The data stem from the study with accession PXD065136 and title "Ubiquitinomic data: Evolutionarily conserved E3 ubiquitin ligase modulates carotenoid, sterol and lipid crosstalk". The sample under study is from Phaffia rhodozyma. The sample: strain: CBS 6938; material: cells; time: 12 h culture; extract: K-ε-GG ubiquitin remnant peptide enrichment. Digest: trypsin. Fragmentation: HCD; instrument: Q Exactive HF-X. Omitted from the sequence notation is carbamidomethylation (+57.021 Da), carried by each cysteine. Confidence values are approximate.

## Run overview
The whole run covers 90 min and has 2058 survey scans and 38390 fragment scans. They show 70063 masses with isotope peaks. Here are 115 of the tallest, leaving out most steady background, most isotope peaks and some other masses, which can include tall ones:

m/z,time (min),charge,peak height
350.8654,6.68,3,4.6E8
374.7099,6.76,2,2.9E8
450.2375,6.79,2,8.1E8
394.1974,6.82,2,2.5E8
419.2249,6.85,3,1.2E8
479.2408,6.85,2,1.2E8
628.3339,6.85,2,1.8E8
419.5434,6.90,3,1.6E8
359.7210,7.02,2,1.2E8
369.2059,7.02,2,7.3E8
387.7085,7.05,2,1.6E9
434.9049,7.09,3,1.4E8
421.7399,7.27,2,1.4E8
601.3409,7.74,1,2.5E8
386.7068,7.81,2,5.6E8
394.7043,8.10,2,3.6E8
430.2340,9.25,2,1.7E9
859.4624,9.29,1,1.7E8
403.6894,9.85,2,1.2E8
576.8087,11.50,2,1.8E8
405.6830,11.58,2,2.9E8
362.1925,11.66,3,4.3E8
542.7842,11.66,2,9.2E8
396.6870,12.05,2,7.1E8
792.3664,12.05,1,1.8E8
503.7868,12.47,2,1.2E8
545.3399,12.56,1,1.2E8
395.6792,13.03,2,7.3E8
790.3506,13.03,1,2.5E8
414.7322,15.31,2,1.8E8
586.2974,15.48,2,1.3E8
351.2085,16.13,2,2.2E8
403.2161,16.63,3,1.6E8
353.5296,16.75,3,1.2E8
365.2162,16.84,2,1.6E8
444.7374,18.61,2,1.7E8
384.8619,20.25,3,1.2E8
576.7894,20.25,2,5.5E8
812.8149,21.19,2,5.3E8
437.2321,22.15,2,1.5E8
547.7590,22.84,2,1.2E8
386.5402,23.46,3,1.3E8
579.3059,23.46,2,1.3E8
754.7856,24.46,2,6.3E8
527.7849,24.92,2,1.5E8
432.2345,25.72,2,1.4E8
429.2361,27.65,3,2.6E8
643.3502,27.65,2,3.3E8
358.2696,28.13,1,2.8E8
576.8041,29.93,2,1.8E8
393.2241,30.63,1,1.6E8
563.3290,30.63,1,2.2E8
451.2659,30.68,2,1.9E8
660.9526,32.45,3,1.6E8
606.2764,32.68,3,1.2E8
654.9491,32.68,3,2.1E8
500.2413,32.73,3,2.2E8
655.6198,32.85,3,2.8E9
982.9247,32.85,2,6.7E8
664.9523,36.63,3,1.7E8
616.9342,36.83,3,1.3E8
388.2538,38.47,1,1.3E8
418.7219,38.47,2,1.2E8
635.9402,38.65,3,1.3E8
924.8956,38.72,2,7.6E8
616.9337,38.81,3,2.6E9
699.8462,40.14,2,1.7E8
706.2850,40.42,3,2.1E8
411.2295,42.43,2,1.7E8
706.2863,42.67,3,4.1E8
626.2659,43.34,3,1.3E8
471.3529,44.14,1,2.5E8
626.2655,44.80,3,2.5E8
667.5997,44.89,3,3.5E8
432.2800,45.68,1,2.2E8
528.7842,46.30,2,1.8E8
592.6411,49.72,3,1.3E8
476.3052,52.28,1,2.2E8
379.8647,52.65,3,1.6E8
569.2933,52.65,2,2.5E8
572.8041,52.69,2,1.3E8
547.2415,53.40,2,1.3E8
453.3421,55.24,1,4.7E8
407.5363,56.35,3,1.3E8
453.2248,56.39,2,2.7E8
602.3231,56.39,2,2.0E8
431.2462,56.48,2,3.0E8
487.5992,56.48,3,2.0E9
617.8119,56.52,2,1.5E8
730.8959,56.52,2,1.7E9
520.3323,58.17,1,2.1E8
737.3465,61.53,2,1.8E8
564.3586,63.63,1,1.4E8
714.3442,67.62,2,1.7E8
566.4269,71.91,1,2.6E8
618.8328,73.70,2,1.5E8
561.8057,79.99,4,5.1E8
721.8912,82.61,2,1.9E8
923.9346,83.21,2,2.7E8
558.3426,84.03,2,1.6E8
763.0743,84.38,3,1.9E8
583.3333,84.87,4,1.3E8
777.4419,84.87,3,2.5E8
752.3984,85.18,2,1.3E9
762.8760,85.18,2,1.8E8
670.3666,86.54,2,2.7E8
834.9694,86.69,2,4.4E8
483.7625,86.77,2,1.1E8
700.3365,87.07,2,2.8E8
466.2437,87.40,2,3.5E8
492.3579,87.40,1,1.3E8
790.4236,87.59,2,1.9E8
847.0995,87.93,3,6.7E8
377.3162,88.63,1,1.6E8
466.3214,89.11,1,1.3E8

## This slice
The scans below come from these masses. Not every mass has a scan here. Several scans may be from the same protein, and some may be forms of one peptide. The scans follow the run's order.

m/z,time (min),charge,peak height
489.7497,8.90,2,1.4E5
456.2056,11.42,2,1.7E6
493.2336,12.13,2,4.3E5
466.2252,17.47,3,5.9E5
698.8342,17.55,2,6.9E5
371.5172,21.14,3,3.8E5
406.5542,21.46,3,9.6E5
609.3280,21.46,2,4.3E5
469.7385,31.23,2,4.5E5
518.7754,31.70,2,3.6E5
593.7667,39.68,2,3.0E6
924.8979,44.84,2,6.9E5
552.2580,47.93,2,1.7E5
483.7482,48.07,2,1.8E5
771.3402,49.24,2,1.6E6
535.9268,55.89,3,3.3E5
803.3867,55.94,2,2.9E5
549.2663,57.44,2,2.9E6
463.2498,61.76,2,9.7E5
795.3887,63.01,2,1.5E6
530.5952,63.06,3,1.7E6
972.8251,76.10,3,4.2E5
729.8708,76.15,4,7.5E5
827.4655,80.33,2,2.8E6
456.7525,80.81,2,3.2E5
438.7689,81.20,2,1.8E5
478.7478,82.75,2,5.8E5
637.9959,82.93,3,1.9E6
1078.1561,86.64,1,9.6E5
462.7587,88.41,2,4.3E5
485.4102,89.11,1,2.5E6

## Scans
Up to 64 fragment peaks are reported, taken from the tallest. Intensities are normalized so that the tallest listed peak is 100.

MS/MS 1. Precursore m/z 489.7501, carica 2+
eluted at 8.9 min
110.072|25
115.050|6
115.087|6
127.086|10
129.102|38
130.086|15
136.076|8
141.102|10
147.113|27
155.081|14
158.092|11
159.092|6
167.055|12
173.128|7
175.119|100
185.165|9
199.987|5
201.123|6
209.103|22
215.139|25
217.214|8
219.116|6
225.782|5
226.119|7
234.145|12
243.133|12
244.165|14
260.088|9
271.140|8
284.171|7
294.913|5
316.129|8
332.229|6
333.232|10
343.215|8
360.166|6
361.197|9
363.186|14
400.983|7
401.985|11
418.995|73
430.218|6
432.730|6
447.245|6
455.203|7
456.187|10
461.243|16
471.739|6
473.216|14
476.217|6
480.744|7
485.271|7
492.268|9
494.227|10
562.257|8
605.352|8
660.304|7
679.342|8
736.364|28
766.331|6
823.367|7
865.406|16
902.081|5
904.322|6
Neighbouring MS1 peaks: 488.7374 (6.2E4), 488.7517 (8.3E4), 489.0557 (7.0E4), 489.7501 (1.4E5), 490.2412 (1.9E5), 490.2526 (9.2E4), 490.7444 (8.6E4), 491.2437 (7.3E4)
Match: LEK[GG]MSEK, probability 99%
Fragment assignments: 147.113 y(1), 363.186 y(3), 494.227 y(4), 736.364 y(5), 865.406 y(6), 243.133 b(2), 485.271 b(3), 129.102 y(1)-H2O, 130.086 y(1)-NH3, 476.217 y(4)-H2O, 215.139 a(2), 480.744 precursor-H2O^2

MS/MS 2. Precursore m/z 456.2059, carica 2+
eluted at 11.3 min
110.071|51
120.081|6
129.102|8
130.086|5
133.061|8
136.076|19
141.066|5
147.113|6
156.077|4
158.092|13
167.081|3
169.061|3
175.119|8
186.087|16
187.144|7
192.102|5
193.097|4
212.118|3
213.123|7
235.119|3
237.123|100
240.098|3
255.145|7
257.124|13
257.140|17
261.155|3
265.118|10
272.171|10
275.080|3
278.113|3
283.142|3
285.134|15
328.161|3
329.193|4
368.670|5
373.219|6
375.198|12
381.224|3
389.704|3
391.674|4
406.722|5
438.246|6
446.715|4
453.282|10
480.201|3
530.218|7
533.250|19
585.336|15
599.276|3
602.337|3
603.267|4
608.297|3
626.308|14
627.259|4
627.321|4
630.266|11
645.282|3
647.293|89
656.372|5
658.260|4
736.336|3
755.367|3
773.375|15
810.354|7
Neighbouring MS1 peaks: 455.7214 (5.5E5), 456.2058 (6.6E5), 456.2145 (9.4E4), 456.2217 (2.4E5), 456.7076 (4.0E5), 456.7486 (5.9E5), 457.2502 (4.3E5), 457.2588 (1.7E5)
Match: TYNCTPR, probability 99%
Fragment assignments: 175.119 y(1), 272.171 y(2), 373.219 y(3), 533.250 y(4), 647.293 y(5), 810.354 y(6), 265.118 b(2), 158.092 y(1)-NH3, 255.145 y(2)-NH3, 630.266 y(5)-NH3, 237.123 a(2), 275.080 internal-NC, 278.113 internal-YN, 136.076 imm. Y
Probable second peptide in the scan: HFGMGPHK (2+), giving 147.113 y(1), 285.134 b(2), 381.224 y(3), 438.246 y(4), 530.218 b(5), 626.308 y(6), 773.375 y(7)

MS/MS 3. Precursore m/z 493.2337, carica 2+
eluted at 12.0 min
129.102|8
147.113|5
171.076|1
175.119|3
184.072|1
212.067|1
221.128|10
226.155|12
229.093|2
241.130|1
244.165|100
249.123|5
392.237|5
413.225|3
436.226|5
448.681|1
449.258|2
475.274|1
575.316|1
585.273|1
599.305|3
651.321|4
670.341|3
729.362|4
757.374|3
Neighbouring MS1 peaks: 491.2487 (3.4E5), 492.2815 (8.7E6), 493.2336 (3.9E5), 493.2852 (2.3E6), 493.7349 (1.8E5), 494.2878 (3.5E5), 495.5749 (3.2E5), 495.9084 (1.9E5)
Match: NNSAWTHR, probability 90%
Fragment assignments: 175.119 y(1), 413.225 y(3), 599.305 y(4), 670.341 y(5), 757.374 y(6), 229.093 b(2), 212.067 b(2)-NH3

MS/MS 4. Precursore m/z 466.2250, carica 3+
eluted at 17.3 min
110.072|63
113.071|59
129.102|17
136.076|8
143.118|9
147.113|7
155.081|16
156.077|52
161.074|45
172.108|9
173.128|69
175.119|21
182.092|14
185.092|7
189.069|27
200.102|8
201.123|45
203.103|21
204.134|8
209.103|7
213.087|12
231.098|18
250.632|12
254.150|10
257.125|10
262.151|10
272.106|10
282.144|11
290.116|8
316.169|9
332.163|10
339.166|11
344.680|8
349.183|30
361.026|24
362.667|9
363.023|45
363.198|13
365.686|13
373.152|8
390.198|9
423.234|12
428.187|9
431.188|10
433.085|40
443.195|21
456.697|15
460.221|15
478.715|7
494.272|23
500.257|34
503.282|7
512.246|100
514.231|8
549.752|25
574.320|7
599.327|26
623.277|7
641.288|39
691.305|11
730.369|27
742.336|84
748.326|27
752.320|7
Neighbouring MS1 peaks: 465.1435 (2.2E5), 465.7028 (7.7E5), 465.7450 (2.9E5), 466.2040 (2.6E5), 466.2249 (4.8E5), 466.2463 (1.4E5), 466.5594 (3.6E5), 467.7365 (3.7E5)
Match: QAVAAAHGPYSSTH, probability 99%
Fragment assignments: 156.077 y(1), 257.125 y(2), 431.188 y(4), 691.305 y(6), 748.326 y(7), 443.195 y(8)^2, 478.715 y(9)^2, 514.231 y(10)^2, 549.752 y(11)^2, 200.102 b(2), 182.092 b(2)-H2O, 282.144 b(3)-NH3, 423.234 b(5)-H2O, 494.272 b(6)-H2O, 316.169 b(7)-H2O^2, 344.680 b(8)-H2O^2, 172.108 a(2), 460.221 precursor-H2O^3, 110.072 imm. H, 136.076 imm. Y
Probable second peptide in the scan: GMTEYSSR (2+), giving 175.119 y(1), 189.069 b(2), 262.151 y(2), 290.116 b(3), 349.183 y(3), 512.246 y(4), 641.288 y(5), 742.336 y(6)

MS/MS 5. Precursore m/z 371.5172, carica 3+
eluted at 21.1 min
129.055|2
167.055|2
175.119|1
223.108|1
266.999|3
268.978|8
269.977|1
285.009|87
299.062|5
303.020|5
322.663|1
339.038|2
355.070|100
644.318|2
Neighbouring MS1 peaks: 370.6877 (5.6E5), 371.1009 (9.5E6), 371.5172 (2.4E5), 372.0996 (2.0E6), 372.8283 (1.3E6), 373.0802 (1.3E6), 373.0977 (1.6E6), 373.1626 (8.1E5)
Match: unidentified

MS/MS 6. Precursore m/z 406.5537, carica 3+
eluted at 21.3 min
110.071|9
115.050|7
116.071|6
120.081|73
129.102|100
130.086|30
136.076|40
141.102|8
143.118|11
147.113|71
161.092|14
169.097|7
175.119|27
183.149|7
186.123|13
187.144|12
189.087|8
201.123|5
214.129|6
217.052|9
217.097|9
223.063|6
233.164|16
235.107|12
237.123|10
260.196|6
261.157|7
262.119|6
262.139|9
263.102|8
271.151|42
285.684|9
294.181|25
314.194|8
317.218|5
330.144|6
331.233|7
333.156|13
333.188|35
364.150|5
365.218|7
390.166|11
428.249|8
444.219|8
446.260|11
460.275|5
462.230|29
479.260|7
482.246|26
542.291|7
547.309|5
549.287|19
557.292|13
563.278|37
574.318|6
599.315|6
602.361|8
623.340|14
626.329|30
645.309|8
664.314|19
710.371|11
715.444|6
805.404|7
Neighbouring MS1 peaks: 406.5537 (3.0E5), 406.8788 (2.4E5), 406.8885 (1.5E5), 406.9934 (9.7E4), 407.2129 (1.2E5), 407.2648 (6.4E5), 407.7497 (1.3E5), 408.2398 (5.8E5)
Match: LGK[GG]EITEGTR, probability 99%
Fragment assignments: 175.119 y(1), 333.188 y(3), 462.230 y(4), 563.278 y(5), 805.404 y(7), 542.291 b(4), 444.219 y(4)-H2O, 143.118 a(2)
Probable second peptide in the scan: RGGPNYQEGLK (3+), giving 147.113 y(1), 214.129 b(2), 260.196 y(2), 271.151 b(3), 317.218 y(3), 446.260 y(4), 482.246 b(5), 574.318 y(5), 645.309 b(6)

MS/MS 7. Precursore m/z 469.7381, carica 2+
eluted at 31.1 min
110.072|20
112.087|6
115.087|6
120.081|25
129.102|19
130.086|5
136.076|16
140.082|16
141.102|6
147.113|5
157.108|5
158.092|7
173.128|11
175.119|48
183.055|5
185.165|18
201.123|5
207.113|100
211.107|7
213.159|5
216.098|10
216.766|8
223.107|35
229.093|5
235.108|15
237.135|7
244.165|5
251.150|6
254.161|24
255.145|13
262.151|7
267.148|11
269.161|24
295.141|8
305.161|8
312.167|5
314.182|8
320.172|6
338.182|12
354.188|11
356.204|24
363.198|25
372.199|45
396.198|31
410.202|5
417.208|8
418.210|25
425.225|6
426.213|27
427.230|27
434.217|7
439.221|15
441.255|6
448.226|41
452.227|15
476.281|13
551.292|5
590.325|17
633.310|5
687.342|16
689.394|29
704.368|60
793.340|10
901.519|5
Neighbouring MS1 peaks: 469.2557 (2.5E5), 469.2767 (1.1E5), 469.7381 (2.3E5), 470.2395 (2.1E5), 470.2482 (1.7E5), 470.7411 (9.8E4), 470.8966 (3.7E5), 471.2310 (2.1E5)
Match: SFNNLTSR, probability 99%
Fragment assignments: 175.119 y(1), 262.151 y(2), 363.198 y(3), 476.281 y(4), 590.325 y(5), 704.368 y(6), 235.108 b(2), 157.108 y(1)-H2O, 158.092 y(1)-NH3, 687.342 y(6)-NH3, 207.113 a(2), 112.087 imm. R-NH3, 120.081 imm. F

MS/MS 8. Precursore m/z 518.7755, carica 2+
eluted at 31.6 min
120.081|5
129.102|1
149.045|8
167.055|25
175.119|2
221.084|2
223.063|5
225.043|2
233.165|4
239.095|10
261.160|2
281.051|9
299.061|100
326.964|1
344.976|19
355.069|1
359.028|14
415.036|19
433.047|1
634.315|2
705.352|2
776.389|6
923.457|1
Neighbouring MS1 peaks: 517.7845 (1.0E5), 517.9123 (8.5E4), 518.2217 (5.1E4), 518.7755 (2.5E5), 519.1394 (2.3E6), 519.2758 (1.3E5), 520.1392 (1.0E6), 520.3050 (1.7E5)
Match: LFAATTQER, probability 90%
Fragment assignments: 175.119 y(1), 634.315 y(5), 705.352 y(6), 776.389 y(7), 923.457 y(8), 261.160 b(2), 233.165 a(2), 120.081 imm. F

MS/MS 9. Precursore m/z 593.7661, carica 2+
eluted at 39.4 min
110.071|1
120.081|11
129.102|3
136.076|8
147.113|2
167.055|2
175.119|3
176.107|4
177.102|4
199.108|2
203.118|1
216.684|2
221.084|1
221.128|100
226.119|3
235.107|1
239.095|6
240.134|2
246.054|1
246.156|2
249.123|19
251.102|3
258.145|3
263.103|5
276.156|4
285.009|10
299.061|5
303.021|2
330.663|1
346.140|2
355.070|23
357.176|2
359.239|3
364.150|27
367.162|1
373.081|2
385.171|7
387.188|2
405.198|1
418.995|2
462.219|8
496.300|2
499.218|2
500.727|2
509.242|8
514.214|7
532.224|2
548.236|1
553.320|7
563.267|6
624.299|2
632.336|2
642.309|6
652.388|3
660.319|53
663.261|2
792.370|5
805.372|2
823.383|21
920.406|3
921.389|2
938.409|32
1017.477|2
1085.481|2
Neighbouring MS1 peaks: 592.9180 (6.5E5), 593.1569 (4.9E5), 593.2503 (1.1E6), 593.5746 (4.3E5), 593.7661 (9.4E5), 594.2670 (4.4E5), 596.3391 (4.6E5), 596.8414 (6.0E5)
Match: TFDYPTGEEK, probability 99%
Fragment assignments: 147.113 y(1), 276.156 y(2), 405.198 y(3), 462.219 y(4), 563.267 y(5), 660.319 y(6), 330.663 y(6)^2, 823.383 y(7), 938.409 y(8), 1085.481 y(9), 249.123 b(2), 364.150 b(3), 129.102 y(1)-H2O, 258.145 y(2)-H2O, 387.188 y(3)-H2O, 642.309 y(6)-H2O, 805.372 y(7)-H2O, 920.406 y(8)-H2O, 921.389 y(8)-NH3, 346.140 b(3)-H2O, 221.128 a(2), 199.108 internal-PT, 235.107 internal-FD-CO, 263.103 internal-FD, 385.171 internal-PTGE, 514.214 internal-PTGEE, 120.081 imm. F, 136.076 imm. Y

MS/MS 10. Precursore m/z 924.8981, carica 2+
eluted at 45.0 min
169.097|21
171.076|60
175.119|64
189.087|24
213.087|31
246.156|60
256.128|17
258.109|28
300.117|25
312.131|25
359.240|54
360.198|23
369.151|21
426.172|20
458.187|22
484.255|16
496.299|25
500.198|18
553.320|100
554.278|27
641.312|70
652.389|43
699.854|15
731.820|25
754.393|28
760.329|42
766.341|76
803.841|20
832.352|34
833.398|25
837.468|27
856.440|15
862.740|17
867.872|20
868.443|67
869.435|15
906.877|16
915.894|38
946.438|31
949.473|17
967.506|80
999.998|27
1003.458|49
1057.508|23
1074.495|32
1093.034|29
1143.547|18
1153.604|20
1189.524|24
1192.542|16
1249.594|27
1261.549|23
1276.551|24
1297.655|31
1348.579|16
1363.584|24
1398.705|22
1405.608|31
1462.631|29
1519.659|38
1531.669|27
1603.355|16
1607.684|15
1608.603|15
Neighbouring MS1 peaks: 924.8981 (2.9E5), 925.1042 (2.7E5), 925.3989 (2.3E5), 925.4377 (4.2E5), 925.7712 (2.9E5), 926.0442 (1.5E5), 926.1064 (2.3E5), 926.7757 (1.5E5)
Match: STEPASSDAGPWNTESGR, probability 90%
Fragment assignments: 175.119 y(1), 946.438 y(8), 1003.458 y(9), 1074.495 y(10), 1189.524 y(11), 1276.551 y(12), 1363.584 y(13), 1531.669 y(15), 766.341 y(15)^2, 189.087 b(2), 832.352 y(7)-NH3, 171.076 b(2)-H2O, 300.117 b(3)-H2O, 915.894 precursor-H2O^2, 256.128 internal-PAS, 458.187 internal-PASSD

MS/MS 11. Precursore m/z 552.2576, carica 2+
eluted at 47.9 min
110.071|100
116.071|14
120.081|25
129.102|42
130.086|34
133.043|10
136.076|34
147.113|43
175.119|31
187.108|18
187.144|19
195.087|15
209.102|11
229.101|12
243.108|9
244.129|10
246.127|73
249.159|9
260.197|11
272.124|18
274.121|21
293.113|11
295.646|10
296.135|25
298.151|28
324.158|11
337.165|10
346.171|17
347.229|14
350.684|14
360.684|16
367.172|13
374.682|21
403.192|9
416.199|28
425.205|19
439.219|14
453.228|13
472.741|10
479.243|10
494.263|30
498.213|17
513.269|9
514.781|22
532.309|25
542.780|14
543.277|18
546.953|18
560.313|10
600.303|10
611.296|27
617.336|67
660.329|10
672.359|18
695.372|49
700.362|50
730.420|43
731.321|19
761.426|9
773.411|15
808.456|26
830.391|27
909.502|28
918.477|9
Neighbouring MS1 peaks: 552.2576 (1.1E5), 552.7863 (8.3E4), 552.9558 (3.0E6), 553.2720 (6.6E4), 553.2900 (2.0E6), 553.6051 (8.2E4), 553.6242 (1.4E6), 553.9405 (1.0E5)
Match: CLVYEYEK, probability 95%
Fragment assignments: 147.113 y(1), 439.219 y(3), 731.321 y(5), 830.391 y(6), 274.121 b(2), 129.102 y(1)-H2O, 130.086 y(1)-NH3, 133.043 a(1), 246.127 a(2), 136.076 imm. Y
Probable second peptide in the scan: TGHAMLHTLYGQSLK (3+), giving 260.197 y(2), 296.135 b(3), 347.229 y(3), 367.172 b(4), 498.213 b(5), 532.309 y(5), 611.296 b(6), 695.372 y(6), 808.456 y(7), 909.502 y(8)

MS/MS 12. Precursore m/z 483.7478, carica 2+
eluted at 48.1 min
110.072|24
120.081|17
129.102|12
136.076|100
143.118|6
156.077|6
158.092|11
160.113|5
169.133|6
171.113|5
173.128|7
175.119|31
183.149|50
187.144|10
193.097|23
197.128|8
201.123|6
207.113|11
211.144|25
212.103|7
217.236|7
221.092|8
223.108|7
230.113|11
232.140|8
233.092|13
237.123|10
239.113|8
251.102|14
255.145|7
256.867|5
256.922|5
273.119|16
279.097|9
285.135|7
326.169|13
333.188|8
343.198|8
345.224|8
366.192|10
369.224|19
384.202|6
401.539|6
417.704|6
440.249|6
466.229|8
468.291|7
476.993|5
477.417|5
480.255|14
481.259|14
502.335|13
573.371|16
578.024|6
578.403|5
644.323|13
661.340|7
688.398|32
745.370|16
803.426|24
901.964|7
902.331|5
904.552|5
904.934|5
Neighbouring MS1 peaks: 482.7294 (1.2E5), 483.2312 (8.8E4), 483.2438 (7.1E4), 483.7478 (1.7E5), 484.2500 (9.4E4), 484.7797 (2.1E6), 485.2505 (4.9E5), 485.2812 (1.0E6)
Match: YDDATLLR, probability 99%
Fragment assignments: 175.119 y(1), 502.335 y(4), 573.371 y(5), 688.398 y(6), 803.426 y(7), 279.097 b(2), 158.092 y(1)-NH3, 251.102 a(2), 136.076 imm. Y

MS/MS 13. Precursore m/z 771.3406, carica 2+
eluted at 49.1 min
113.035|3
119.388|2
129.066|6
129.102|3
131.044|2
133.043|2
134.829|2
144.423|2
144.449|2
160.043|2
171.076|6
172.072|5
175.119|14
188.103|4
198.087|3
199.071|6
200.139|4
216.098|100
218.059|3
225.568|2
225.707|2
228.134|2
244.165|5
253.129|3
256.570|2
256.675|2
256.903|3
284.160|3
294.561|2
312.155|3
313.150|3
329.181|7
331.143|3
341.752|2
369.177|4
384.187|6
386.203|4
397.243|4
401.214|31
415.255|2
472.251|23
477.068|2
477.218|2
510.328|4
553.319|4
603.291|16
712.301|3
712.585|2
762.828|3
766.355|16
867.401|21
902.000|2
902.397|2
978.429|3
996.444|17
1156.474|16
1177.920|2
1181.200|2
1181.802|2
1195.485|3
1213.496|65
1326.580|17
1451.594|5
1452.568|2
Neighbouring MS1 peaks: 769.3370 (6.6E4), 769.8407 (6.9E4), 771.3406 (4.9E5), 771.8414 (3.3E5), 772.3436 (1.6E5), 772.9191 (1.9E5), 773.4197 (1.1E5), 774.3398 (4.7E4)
Match: TNIGCETYMAPER, probability 99%
Fragment assignments: 175.119 y(1), 401.214 y(3), 472.251 y(4), 603.291 y(5), 766.355 y(6), 867.401 y(7), 996.444 y(8), 1156.474 y(9), 1213.496 y(10), 1326.580 y(11), 216.098 b(2), 329.181 b(3), 386.203 b(4), 384.187 y(3)-NH3, 978.429 y(8)-H2O, 1195.485 y(10)-H2O, 712.301 y(12)-NH3^2, 198.087 b(2)-H2O, 199.071 b(2)-NH3, 312.155 b(3)-NH3, 369.177 b(4)-NH3, 188.103 a(2), 762.828 precursor-NH3^2, 200.139 internal-NI-CO, 218.059 internal-GC, 228.134 internal-NI, 331.143 internal-IGC, 133.043 imm. C(cam)

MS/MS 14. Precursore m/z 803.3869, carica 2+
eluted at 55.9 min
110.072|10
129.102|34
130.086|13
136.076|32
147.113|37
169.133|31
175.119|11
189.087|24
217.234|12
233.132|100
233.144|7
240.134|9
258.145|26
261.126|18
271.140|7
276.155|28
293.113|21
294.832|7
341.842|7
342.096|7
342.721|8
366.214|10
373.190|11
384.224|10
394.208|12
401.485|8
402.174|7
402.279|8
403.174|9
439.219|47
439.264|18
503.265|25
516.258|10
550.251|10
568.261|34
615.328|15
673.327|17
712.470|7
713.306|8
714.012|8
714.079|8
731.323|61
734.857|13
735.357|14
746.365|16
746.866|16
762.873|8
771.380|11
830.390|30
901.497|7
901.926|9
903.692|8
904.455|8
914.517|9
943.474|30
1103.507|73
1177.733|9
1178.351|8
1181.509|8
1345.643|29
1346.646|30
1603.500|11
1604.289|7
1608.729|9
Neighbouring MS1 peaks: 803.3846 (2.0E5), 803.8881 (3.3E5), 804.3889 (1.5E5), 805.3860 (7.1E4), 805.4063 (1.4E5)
Relative to scan 11, the neutral mass is about 502.26 Da heavier. The peaks in common include scan 11's y(1), y(3), y(5) and y(6).
Match: M[Oxidation]IK[GG]CLVYEYEK, probability 99%
Fragment assignments: 147.113 y(1), 276.155 y(2), 439.219 y(3), 568.261 y(4), 731.323 y(5), 830.390 y(6), 943.474 y(7), 1103.507 y(8), 1345.643 y(9), 673.327 y(9)^2, 261.126 b(2), 503.265 b(3), 129.102 y(1)-H2O, 130.086 y(1)-NH3, 258.145 y(2)-H2O, 550.251 y(4)-H2O, 713.306 y(5)-H2O, 439.264 b(3)-CH4SO, 233.132 a(2), 293.113 internal-YE, 373.190 internal-CLV, 403.174 internal-K[GG]C, 516.258 internal-IK[GG]C, 615.328 internal-K[GG]CLV, 136.076 imm. Y, 1346.646 y(9) iso1

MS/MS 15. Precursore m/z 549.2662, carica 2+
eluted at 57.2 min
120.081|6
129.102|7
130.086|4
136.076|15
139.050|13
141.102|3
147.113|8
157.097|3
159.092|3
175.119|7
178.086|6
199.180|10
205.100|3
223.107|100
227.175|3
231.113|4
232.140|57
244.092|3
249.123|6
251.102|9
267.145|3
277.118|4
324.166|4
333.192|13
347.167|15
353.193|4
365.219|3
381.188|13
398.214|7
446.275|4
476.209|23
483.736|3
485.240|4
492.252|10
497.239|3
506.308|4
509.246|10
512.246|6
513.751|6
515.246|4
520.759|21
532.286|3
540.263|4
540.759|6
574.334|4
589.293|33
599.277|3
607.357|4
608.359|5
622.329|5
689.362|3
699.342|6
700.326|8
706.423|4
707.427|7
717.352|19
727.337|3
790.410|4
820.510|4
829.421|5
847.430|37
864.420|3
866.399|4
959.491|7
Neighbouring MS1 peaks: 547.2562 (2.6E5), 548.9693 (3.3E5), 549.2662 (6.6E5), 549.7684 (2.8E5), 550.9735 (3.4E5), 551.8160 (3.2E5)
Match: SYGTDQLWK, probability 99%
Fragment assignments: 147.113 y(1), 333.192 y(2), 446.275 y(3), 574.334 y(4), 689.362 y(5), 790.410 y(6), 847.430 y(7), 251.102 b(2), 129.102 y(1)-H2O, 130.086 y(1)-NH3, 829.421 y(7)-H2O, 497.239 y(8)-NH3^2, 223.107 a(2), 540.263 precursor-H2O^2, 136.076 imm. Y, 159.092 imm. W

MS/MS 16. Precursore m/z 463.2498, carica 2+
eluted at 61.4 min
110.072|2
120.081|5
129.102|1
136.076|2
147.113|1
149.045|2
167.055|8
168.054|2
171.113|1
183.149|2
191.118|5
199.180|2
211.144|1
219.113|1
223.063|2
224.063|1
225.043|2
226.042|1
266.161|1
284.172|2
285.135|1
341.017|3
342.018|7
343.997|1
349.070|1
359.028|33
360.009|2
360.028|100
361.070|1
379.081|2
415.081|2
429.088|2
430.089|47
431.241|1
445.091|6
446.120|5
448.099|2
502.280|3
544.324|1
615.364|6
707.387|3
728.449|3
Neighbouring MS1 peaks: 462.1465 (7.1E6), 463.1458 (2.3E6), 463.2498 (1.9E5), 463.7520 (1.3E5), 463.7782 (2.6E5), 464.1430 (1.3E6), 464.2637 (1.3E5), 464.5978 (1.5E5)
Match: AFYLFHK, probability 90%
Fragment assignments: 147.113 y(1), 284.172 y(2), 431.241 y(3), 544.324 y(4), 707.387 y(5), 219.113 b(2), 129.102 y(1)-H2O, 266.161 y(2)-H2O, 191.118 a(2), 110.072 imm. H, 120.081 imm. F, 136.076 imm. Y

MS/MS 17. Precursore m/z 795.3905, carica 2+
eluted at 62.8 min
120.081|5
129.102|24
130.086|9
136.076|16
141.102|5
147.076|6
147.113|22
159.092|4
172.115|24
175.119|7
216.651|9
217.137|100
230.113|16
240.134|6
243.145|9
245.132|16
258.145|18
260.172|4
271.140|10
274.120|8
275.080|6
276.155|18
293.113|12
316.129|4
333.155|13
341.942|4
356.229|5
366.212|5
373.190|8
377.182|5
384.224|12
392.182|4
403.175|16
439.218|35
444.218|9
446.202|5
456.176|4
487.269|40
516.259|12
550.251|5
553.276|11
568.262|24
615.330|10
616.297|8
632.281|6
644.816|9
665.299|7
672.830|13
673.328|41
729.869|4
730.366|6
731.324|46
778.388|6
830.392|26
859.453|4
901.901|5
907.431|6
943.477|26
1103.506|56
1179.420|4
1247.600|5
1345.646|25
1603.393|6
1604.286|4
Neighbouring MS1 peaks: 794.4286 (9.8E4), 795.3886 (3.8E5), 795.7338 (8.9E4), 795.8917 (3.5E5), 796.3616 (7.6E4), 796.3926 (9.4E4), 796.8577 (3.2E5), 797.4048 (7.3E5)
Against scan 14, the neutral mass is about 15.99 Da lighter. The peaks in common include scan 14's y(3), y(4), y(5), y(6), y(7), y(8), y(9) and y(9)^2. Shifted by that mass: that scan's b(2) to 245.132, b(3) to 487.269.
Match: MIK[GG]CLVYEYEK, probability 99%
Fragment assignments: 147.113 y(1), 276.155 y(2), 439.218 y(3), 568.262 y(4), 731.324 y(5), 830.392 y(6), 943.477 y(7), 1103.506 y(8), 1345.646 y(9), 673.328 y(9)^2, 729.869 y(10)^2, 245.132 b(2), 487.269 b(3), 859.453 b(6), 129.102 y(1)-H2O, 130.086 y(1)-NH3, 258.145 y(2)-H2O, 550.251 y(4)-H2O, 217.137 a(2), 274.120 internal-CL, 293.113 internal-YE, 356.229 internal-IK[GG], 373.190 internal-CLV, 392.182 internal-VYE, 403.175 internal-K[GG]C, 456.176 internal-YEY, 516.259 internal-IK[GG]C, 615.330 internal-K[GG]CLV, 136.076 imm. Y, 730.366 y(10)^2 iso1

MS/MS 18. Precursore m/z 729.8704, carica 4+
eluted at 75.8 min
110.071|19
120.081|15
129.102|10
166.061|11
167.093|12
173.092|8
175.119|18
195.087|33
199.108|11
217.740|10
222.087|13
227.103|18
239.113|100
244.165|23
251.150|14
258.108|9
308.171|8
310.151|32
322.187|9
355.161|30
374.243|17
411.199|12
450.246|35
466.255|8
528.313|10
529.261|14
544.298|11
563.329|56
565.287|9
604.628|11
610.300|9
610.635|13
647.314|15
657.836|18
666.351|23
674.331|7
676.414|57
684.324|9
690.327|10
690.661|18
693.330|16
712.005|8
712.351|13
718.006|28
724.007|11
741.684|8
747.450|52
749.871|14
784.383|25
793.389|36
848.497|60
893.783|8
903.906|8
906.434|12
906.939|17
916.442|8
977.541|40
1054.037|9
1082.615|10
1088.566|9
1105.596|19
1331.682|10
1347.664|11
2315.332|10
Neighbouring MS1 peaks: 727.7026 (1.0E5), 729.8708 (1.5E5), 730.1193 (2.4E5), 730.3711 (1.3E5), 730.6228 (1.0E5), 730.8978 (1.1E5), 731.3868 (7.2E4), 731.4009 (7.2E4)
Match: THATASELSGHVGHLSPEQETALIQFR, probability 99%
Fragment assignments: 175.119 y(1), 322.187 y(2), 450.246 y(3), 563.329 y(4), 676.414 y(5), 747.450 y(6), 848.497 y(7), 977.541 y(8), 1105.596 y(9), 1331.682 y(11), 666.351 y(11)^2, 239.113 b(2), 310.151 b(3), 411.199 b(4), 693.330 b(14)^2, 749.871 b(15)^2, 793.389 b(16)^2, 529.261 b(16)^3, 906.434 b(18)^2, 604.628 b(18)^3, 647.314 b(19)^3, 690.327 b(20)^3, 724.007 b(21)^3, 1088.566 y(9)-NH3, 544.298 y(9)-H2O^2, 657.836 y(11)-NH3^2, 684.324 b(14)-H2O^2, 784.383 b(16)-H2O^2, 167.093 internal-GH-CO, 173.092 internal-AT, 195.087 internal-GH, 199.108 internal-PE-CO, 227.103 internal-PE, 251.150 internal-HL, 258.108 internal-EQ, 308.171 internal-GHL, 355.161 internal-PEQ, 110.071 imm. H, 120.081 imm. F, 690.661 b(20)^3 iso1, 906.939 b(18)^2 iso1

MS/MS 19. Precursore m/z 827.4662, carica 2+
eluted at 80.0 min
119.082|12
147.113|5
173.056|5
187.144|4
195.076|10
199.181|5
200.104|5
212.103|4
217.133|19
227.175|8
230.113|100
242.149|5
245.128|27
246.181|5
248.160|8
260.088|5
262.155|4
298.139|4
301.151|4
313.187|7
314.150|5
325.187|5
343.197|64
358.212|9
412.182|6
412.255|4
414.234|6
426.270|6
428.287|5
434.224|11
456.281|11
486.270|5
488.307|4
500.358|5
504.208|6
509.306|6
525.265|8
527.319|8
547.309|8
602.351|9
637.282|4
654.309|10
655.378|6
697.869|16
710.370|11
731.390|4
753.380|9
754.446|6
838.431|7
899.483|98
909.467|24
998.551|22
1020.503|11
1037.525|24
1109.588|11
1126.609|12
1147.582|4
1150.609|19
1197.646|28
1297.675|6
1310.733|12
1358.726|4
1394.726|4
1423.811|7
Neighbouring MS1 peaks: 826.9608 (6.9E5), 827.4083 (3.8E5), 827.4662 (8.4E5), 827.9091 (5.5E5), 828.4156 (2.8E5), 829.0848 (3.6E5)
Match: TQLLAQVPAENLEVK picked at isotope +1, probability 99%
Fragment assignments: 147.113 y(1), 246.181 y(2), 488.307 y(4), 602.351 y(5), 731.390 y(6), 899.483 y(8), 998.551 y(9), 1126.609 y(10), 1197.646 y(11), 1310.733 y(12), 1423.811 y(13), 230.113 b(2), 343.197 b(3), 456.281 b(4), 527.319 b(5), 655.378 b(6), 754.446 b(7), 1109.588 y(10)-NH3, 212.103 b(2)-H2O, 325.187 b(3)-H2O, 509.306 b(5)-H2O, 428.287 a(4), 199.181 internal-LL-CO, 200.104 internal-AQ, 227.175 internal-LL, 242.149 internal-QL, 298.139 internal-PAE, 313.187 internal-LAQ, 412.182 internal-PAEN, 412.255 internal-LAQV, 426.270 internal-QLLA, 525.265 internal-PAENL, 654.309 internal-PAENLE

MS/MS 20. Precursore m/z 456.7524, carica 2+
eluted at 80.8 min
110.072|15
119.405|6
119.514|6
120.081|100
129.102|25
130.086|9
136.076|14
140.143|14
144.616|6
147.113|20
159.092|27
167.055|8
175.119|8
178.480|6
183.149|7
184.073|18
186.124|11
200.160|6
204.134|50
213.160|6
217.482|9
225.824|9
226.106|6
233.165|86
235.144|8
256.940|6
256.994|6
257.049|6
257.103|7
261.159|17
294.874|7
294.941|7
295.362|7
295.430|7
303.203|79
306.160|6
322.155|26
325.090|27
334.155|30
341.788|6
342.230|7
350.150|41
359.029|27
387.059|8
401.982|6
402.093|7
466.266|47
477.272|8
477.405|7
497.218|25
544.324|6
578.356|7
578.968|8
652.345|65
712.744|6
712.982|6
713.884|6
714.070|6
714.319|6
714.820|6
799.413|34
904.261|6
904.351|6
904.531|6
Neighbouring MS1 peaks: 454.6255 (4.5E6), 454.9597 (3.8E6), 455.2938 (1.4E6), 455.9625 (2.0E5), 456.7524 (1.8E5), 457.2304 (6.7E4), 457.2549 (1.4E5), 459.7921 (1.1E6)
Match: IFWYVGK, probability 99%
Fragment assignments: 147.113 y(1), 204.134 y(2), 303.203 y(3), 466.266 y(4), 652.345 y(5), 799.413 y(6), 261.159 b(2), 129.102 y(1)-H2O, 130.086 y(1)-NH3, 186.124 y(2)-H2O, 233.165 a(2), 306.160 internal-FW-CO, 322.155 internal-WY-CO, 334.155 internal-FW, 350.150 internal-WY, 497.218 internal-FWY, 120.081 imm. F, 136.076 imm. Y, 159.092 imm. W

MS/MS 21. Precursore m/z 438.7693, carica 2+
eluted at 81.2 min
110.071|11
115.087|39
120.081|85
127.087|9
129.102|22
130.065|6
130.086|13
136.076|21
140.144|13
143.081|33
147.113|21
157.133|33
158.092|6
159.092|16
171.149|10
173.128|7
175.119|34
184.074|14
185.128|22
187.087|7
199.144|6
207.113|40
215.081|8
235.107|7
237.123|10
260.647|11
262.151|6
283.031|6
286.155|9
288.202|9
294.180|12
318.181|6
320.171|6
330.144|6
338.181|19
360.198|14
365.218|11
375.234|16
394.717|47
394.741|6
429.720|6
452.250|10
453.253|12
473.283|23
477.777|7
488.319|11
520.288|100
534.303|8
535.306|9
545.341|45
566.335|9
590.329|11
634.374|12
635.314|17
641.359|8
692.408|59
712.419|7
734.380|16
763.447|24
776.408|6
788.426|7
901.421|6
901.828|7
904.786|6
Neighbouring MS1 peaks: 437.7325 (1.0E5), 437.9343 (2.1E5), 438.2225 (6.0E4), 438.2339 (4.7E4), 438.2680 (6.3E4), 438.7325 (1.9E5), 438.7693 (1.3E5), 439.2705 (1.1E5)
Match: LAFGILSR, probability 99%
Fragment assignments: 175.119 y(1), 262.151 y(2), 375.234 y(3), 488.319 y(4), 545.341 y(5), 692.408 y(6), 763.447 y(7), 185.128 b(2), 158.092 y(1)-NH3, 157.133 a(2), 318.181 internal-FGI, 120.081 imm. F
Probable second peptide in the scan: SIHPVVIISAFK (3+), giving 147.113 y(1), 294.180 y(2), 338.181 b(3), 365.218 y(3), 452.250 y(4), 534.303 b(5)

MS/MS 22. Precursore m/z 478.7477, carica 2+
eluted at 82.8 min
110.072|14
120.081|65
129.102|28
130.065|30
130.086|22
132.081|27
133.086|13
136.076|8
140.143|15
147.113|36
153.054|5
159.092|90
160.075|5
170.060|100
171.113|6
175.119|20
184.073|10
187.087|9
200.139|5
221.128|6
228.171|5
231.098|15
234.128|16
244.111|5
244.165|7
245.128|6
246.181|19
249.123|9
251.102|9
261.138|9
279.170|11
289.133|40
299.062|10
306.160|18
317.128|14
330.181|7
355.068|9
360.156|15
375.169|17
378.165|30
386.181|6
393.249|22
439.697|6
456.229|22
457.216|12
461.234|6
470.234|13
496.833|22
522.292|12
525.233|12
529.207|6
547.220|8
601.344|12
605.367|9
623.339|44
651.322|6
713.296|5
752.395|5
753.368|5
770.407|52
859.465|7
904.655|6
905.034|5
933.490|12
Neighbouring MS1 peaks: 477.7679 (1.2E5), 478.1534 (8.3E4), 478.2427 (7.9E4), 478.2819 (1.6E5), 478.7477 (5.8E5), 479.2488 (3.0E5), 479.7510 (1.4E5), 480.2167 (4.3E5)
Match: WFTEFVK, probability 99%
Fragment assignments: 147.113 y(1), 246.181 y(2), 393.249 y(3), 522.292 y(4), 623.339 y(5), 770.407 y(6), 129.102 y(1)-H2O, 130.086 y(1)-NH3, 228.171 y(2)-H2O, 752.395 y(6)-H2O, 306.160 a(2), 470.234 precursor-NH3^2, 360.156 internal-FTE-H2O, 378.165 internal-FTE, 525.233 internal-FTEF, 120.081 imm. F, 159.092 imm. W

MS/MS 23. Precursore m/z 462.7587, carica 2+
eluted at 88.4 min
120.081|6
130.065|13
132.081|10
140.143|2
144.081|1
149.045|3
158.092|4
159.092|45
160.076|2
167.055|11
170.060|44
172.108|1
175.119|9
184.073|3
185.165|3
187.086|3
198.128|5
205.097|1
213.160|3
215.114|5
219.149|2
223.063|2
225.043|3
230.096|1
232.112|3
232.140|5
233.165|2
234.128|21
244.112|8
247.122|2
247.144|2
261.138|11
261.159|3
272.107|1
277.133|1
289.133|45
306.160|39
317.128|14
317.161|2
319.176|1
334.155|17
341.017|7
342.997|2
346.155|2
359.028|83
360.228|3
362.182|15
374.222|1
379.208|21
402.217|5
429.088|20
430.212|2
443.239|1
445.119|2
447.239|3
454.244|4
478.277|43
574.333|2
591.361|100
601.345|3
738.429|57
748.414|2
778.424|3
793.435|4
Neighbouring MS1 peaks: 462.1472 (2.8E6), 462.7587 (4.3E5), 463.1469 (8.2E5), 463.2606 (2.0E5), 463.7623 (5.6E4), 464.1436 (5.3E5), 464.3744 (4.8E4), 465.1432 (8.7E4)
Match: WFLVFGR, probability 99%
Fragment assignments: 175.119 y(1), 232.140 y(2), 379.208 y(3), 478.277 y(4), 591.361 y(5), 738.429 y(6), 334.155 b(2), 447.239 b(3), 158.092 y(1)-NH3, 215.114 y(2)-NH3, 362.182 y(3)-NH3, 574.333 y(5)-NH3, 306.160 a(2), 454.244 precursor-NH3^2, 185.165 internal-LV-CO, 205.097 internal-FG, 213.160 internal-LV, 219.149 internal-VF-CO, 233.165 internal-FL-CO, 247.144 internal-VF, 261.159 internal-FL, 360.228 internal-FLV, 120.081 imm. F, 159.092 imm. W

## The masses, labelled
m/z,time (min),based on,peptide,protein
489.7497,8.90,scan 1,LEK[GG]MSEK,Phospholipase D/Transphosphatidylase (A0A0F7SHH0)
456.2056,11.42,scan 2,TYNCTPR,Guanine nucleotide binding protein MIP1 (A0A0F7SMS4)
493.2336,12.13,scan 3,NNSAWTHR,Protein farnesyltransferase/geranylgeranyltransferase type-1 subunit alpha (A0A0F7SJU8)
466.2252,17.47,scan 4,QAVAAAHGPYSSTH,Phosphatidylinositol transfer protein SEC14 and related proteins (A0A0F7SIF2)
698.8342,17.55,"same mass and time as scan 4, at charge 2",QAVAAAHGPYSSTH,Phosphatidylinositol transfer protein SEC14 and related proteins (A0A0F7SIF2)
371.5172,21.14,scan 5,unlabelled,-
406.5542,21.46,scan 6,LGK[GG]EITEGTR,Phospholipase D/Transphosphatidylase (A0A0F7SHH0)
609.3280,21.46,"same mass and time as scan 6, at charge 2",LGK[GG]EITEGTR,Phospholipase D/Transphosphatidylase (A0A0F7SHH0)
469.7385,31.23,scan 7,SFNNLTSR,Guanine nucleotide binding protein MIP1 (A0A0F7SMS4)
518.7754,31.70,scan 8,LFAATTQER,Phosphatidylinositol transfer protein SEC14 and related proteins (A0A0F7SIF2)
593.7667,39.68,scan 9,TFDYPTGEEK,Phosphatidylinositol transfer protein SEC14 and related proteins (A0A0F7SIF2)
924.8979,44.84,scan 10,STEPASSDAGPWNTESGR,Phosphatidylinositol transfer protein SEC14 and related proteins (A0A0F7SIF2)
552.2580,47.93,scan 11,CLVYEYEK,Phosphatidylinositol transfer protein SEC14 and related proteins (A0A0F7SIF2)
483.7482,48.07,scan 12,YDDATLLR,Phosphatidylinositol transfer protein SEC14 and related proteins (A0A0F7SIF2)
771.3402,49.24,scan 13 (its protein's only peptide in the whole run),TNIGCETYMAPER,mitogen-activated protein kinase kinase (A0A0F7ST14) (rests on one peptide)
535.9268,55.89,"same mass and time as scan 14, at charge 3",M[Oxidation]IK[GG]CLVYEYEK,Phosphatidylinositol transfer protein SEC14 and related proteins (A0A0F7SIF2)
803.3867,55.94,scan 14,M[Oxidation]IK[GG]CLVYEYEK,Phosphatidylinositol transfer protein SEC14 and related proteins (A0A0F7SIF2)
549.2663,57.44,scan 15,SYGTDQLWK,Phosphatidylinositol transfer protein SEC14 and related proteins (A0A0F7SIF2)
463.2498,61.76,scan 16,AFYLFHK,Exportin-T (A0A0F7SGS0)
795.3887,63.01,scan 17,MIK[GG]CLVYEYEK,Phosphatidylinositol transfer protein SEC14 and related proteins (A0A0F7SIF2)
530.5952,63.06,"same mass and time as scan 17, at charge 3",MIK[GG]CLVYEYEK,Phosphatidylinositol transfer protein SEC14 and related proteins (A0A0F7SIF2)
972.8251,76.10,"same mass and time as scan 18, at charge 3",THATASELSGHVGHLSPEQETALIQFR,Phosphatidylinositol transfer protein SEC14 and related proteins (A0A0F7SIF2)
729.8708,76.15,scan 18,THATASELSGHVGHLSPEQETALIQFR,Phosphatidylinositol transfer protein SEC14 and related proteins (A0A0F7SIF2)
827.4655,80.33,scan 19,TQLLAQVPAENLEVK picked at isotope +1,Phosphatidylinositol transfer protein SEC14 and related proteins (A0A0F7SIF2)
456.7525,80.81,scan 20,IFWYVGK,Phospholipase D/Transphosphatidylase (A0A0F7SHH0)
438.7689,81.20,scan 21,LAFGILSR,Exportin-T (A0A0F7SGS0)
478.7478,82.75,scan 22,WFTEFVK,Exportin-T (A0A0F7SGS0)
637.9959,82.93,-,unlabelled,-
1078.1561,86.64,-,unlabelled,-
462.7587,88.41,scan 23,WFLVFGR,Protein farnesyltransferase/geranylgeranyltransferase type-1 subunit alpha (A0A0F7SJU8)
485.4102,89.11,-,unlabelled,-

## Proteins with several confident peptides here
- Scans 1, 6 and 20: 3 peptides of Phospholipase D/Transphosphatidylase (A0A0F7SHH0, Phaffia rhodozyma). These scans cover residues 207-216, 660-666 and 807-813 of its 913 residues.
- Scans 2 and 7: 2 peptides of Guanine nucleotide binding protein MIP1 (A0A0F7SMS4, Phaffia rhodozyma). These scans cover residues 395-401 and 1438-1445 of its 1593 residues.
- Scans 3 and 23: 2 peptides of Protein farnesyltransferase/geranylgeranyltransferase type-1 subunit alpha (A0A0F7SJU8, Phaffia rhodozyma). These scans cover residues 220-234 of its 363 residues.
- Scans 4, 8, 9, 10, 11, 12, 14, 15, 17, 18 and 19: 10 peptides of Phosphatidylinositol transfer protein SEC14 and related proteins (A0A0F7SIF2, Phaffia rhodozyma). These scans cover residues 2-28, 56-63, 88-106, 140-159, 255-269 and 274-305 of its 305 residues.
- Scans 16, 21 and 22: 3 peptides of Exportin-T (A0A0F7SGS0, Phaffia rhodozyma). These scans cover residues 657-663, 970-977 and 1103-1109 of its 1125 residues.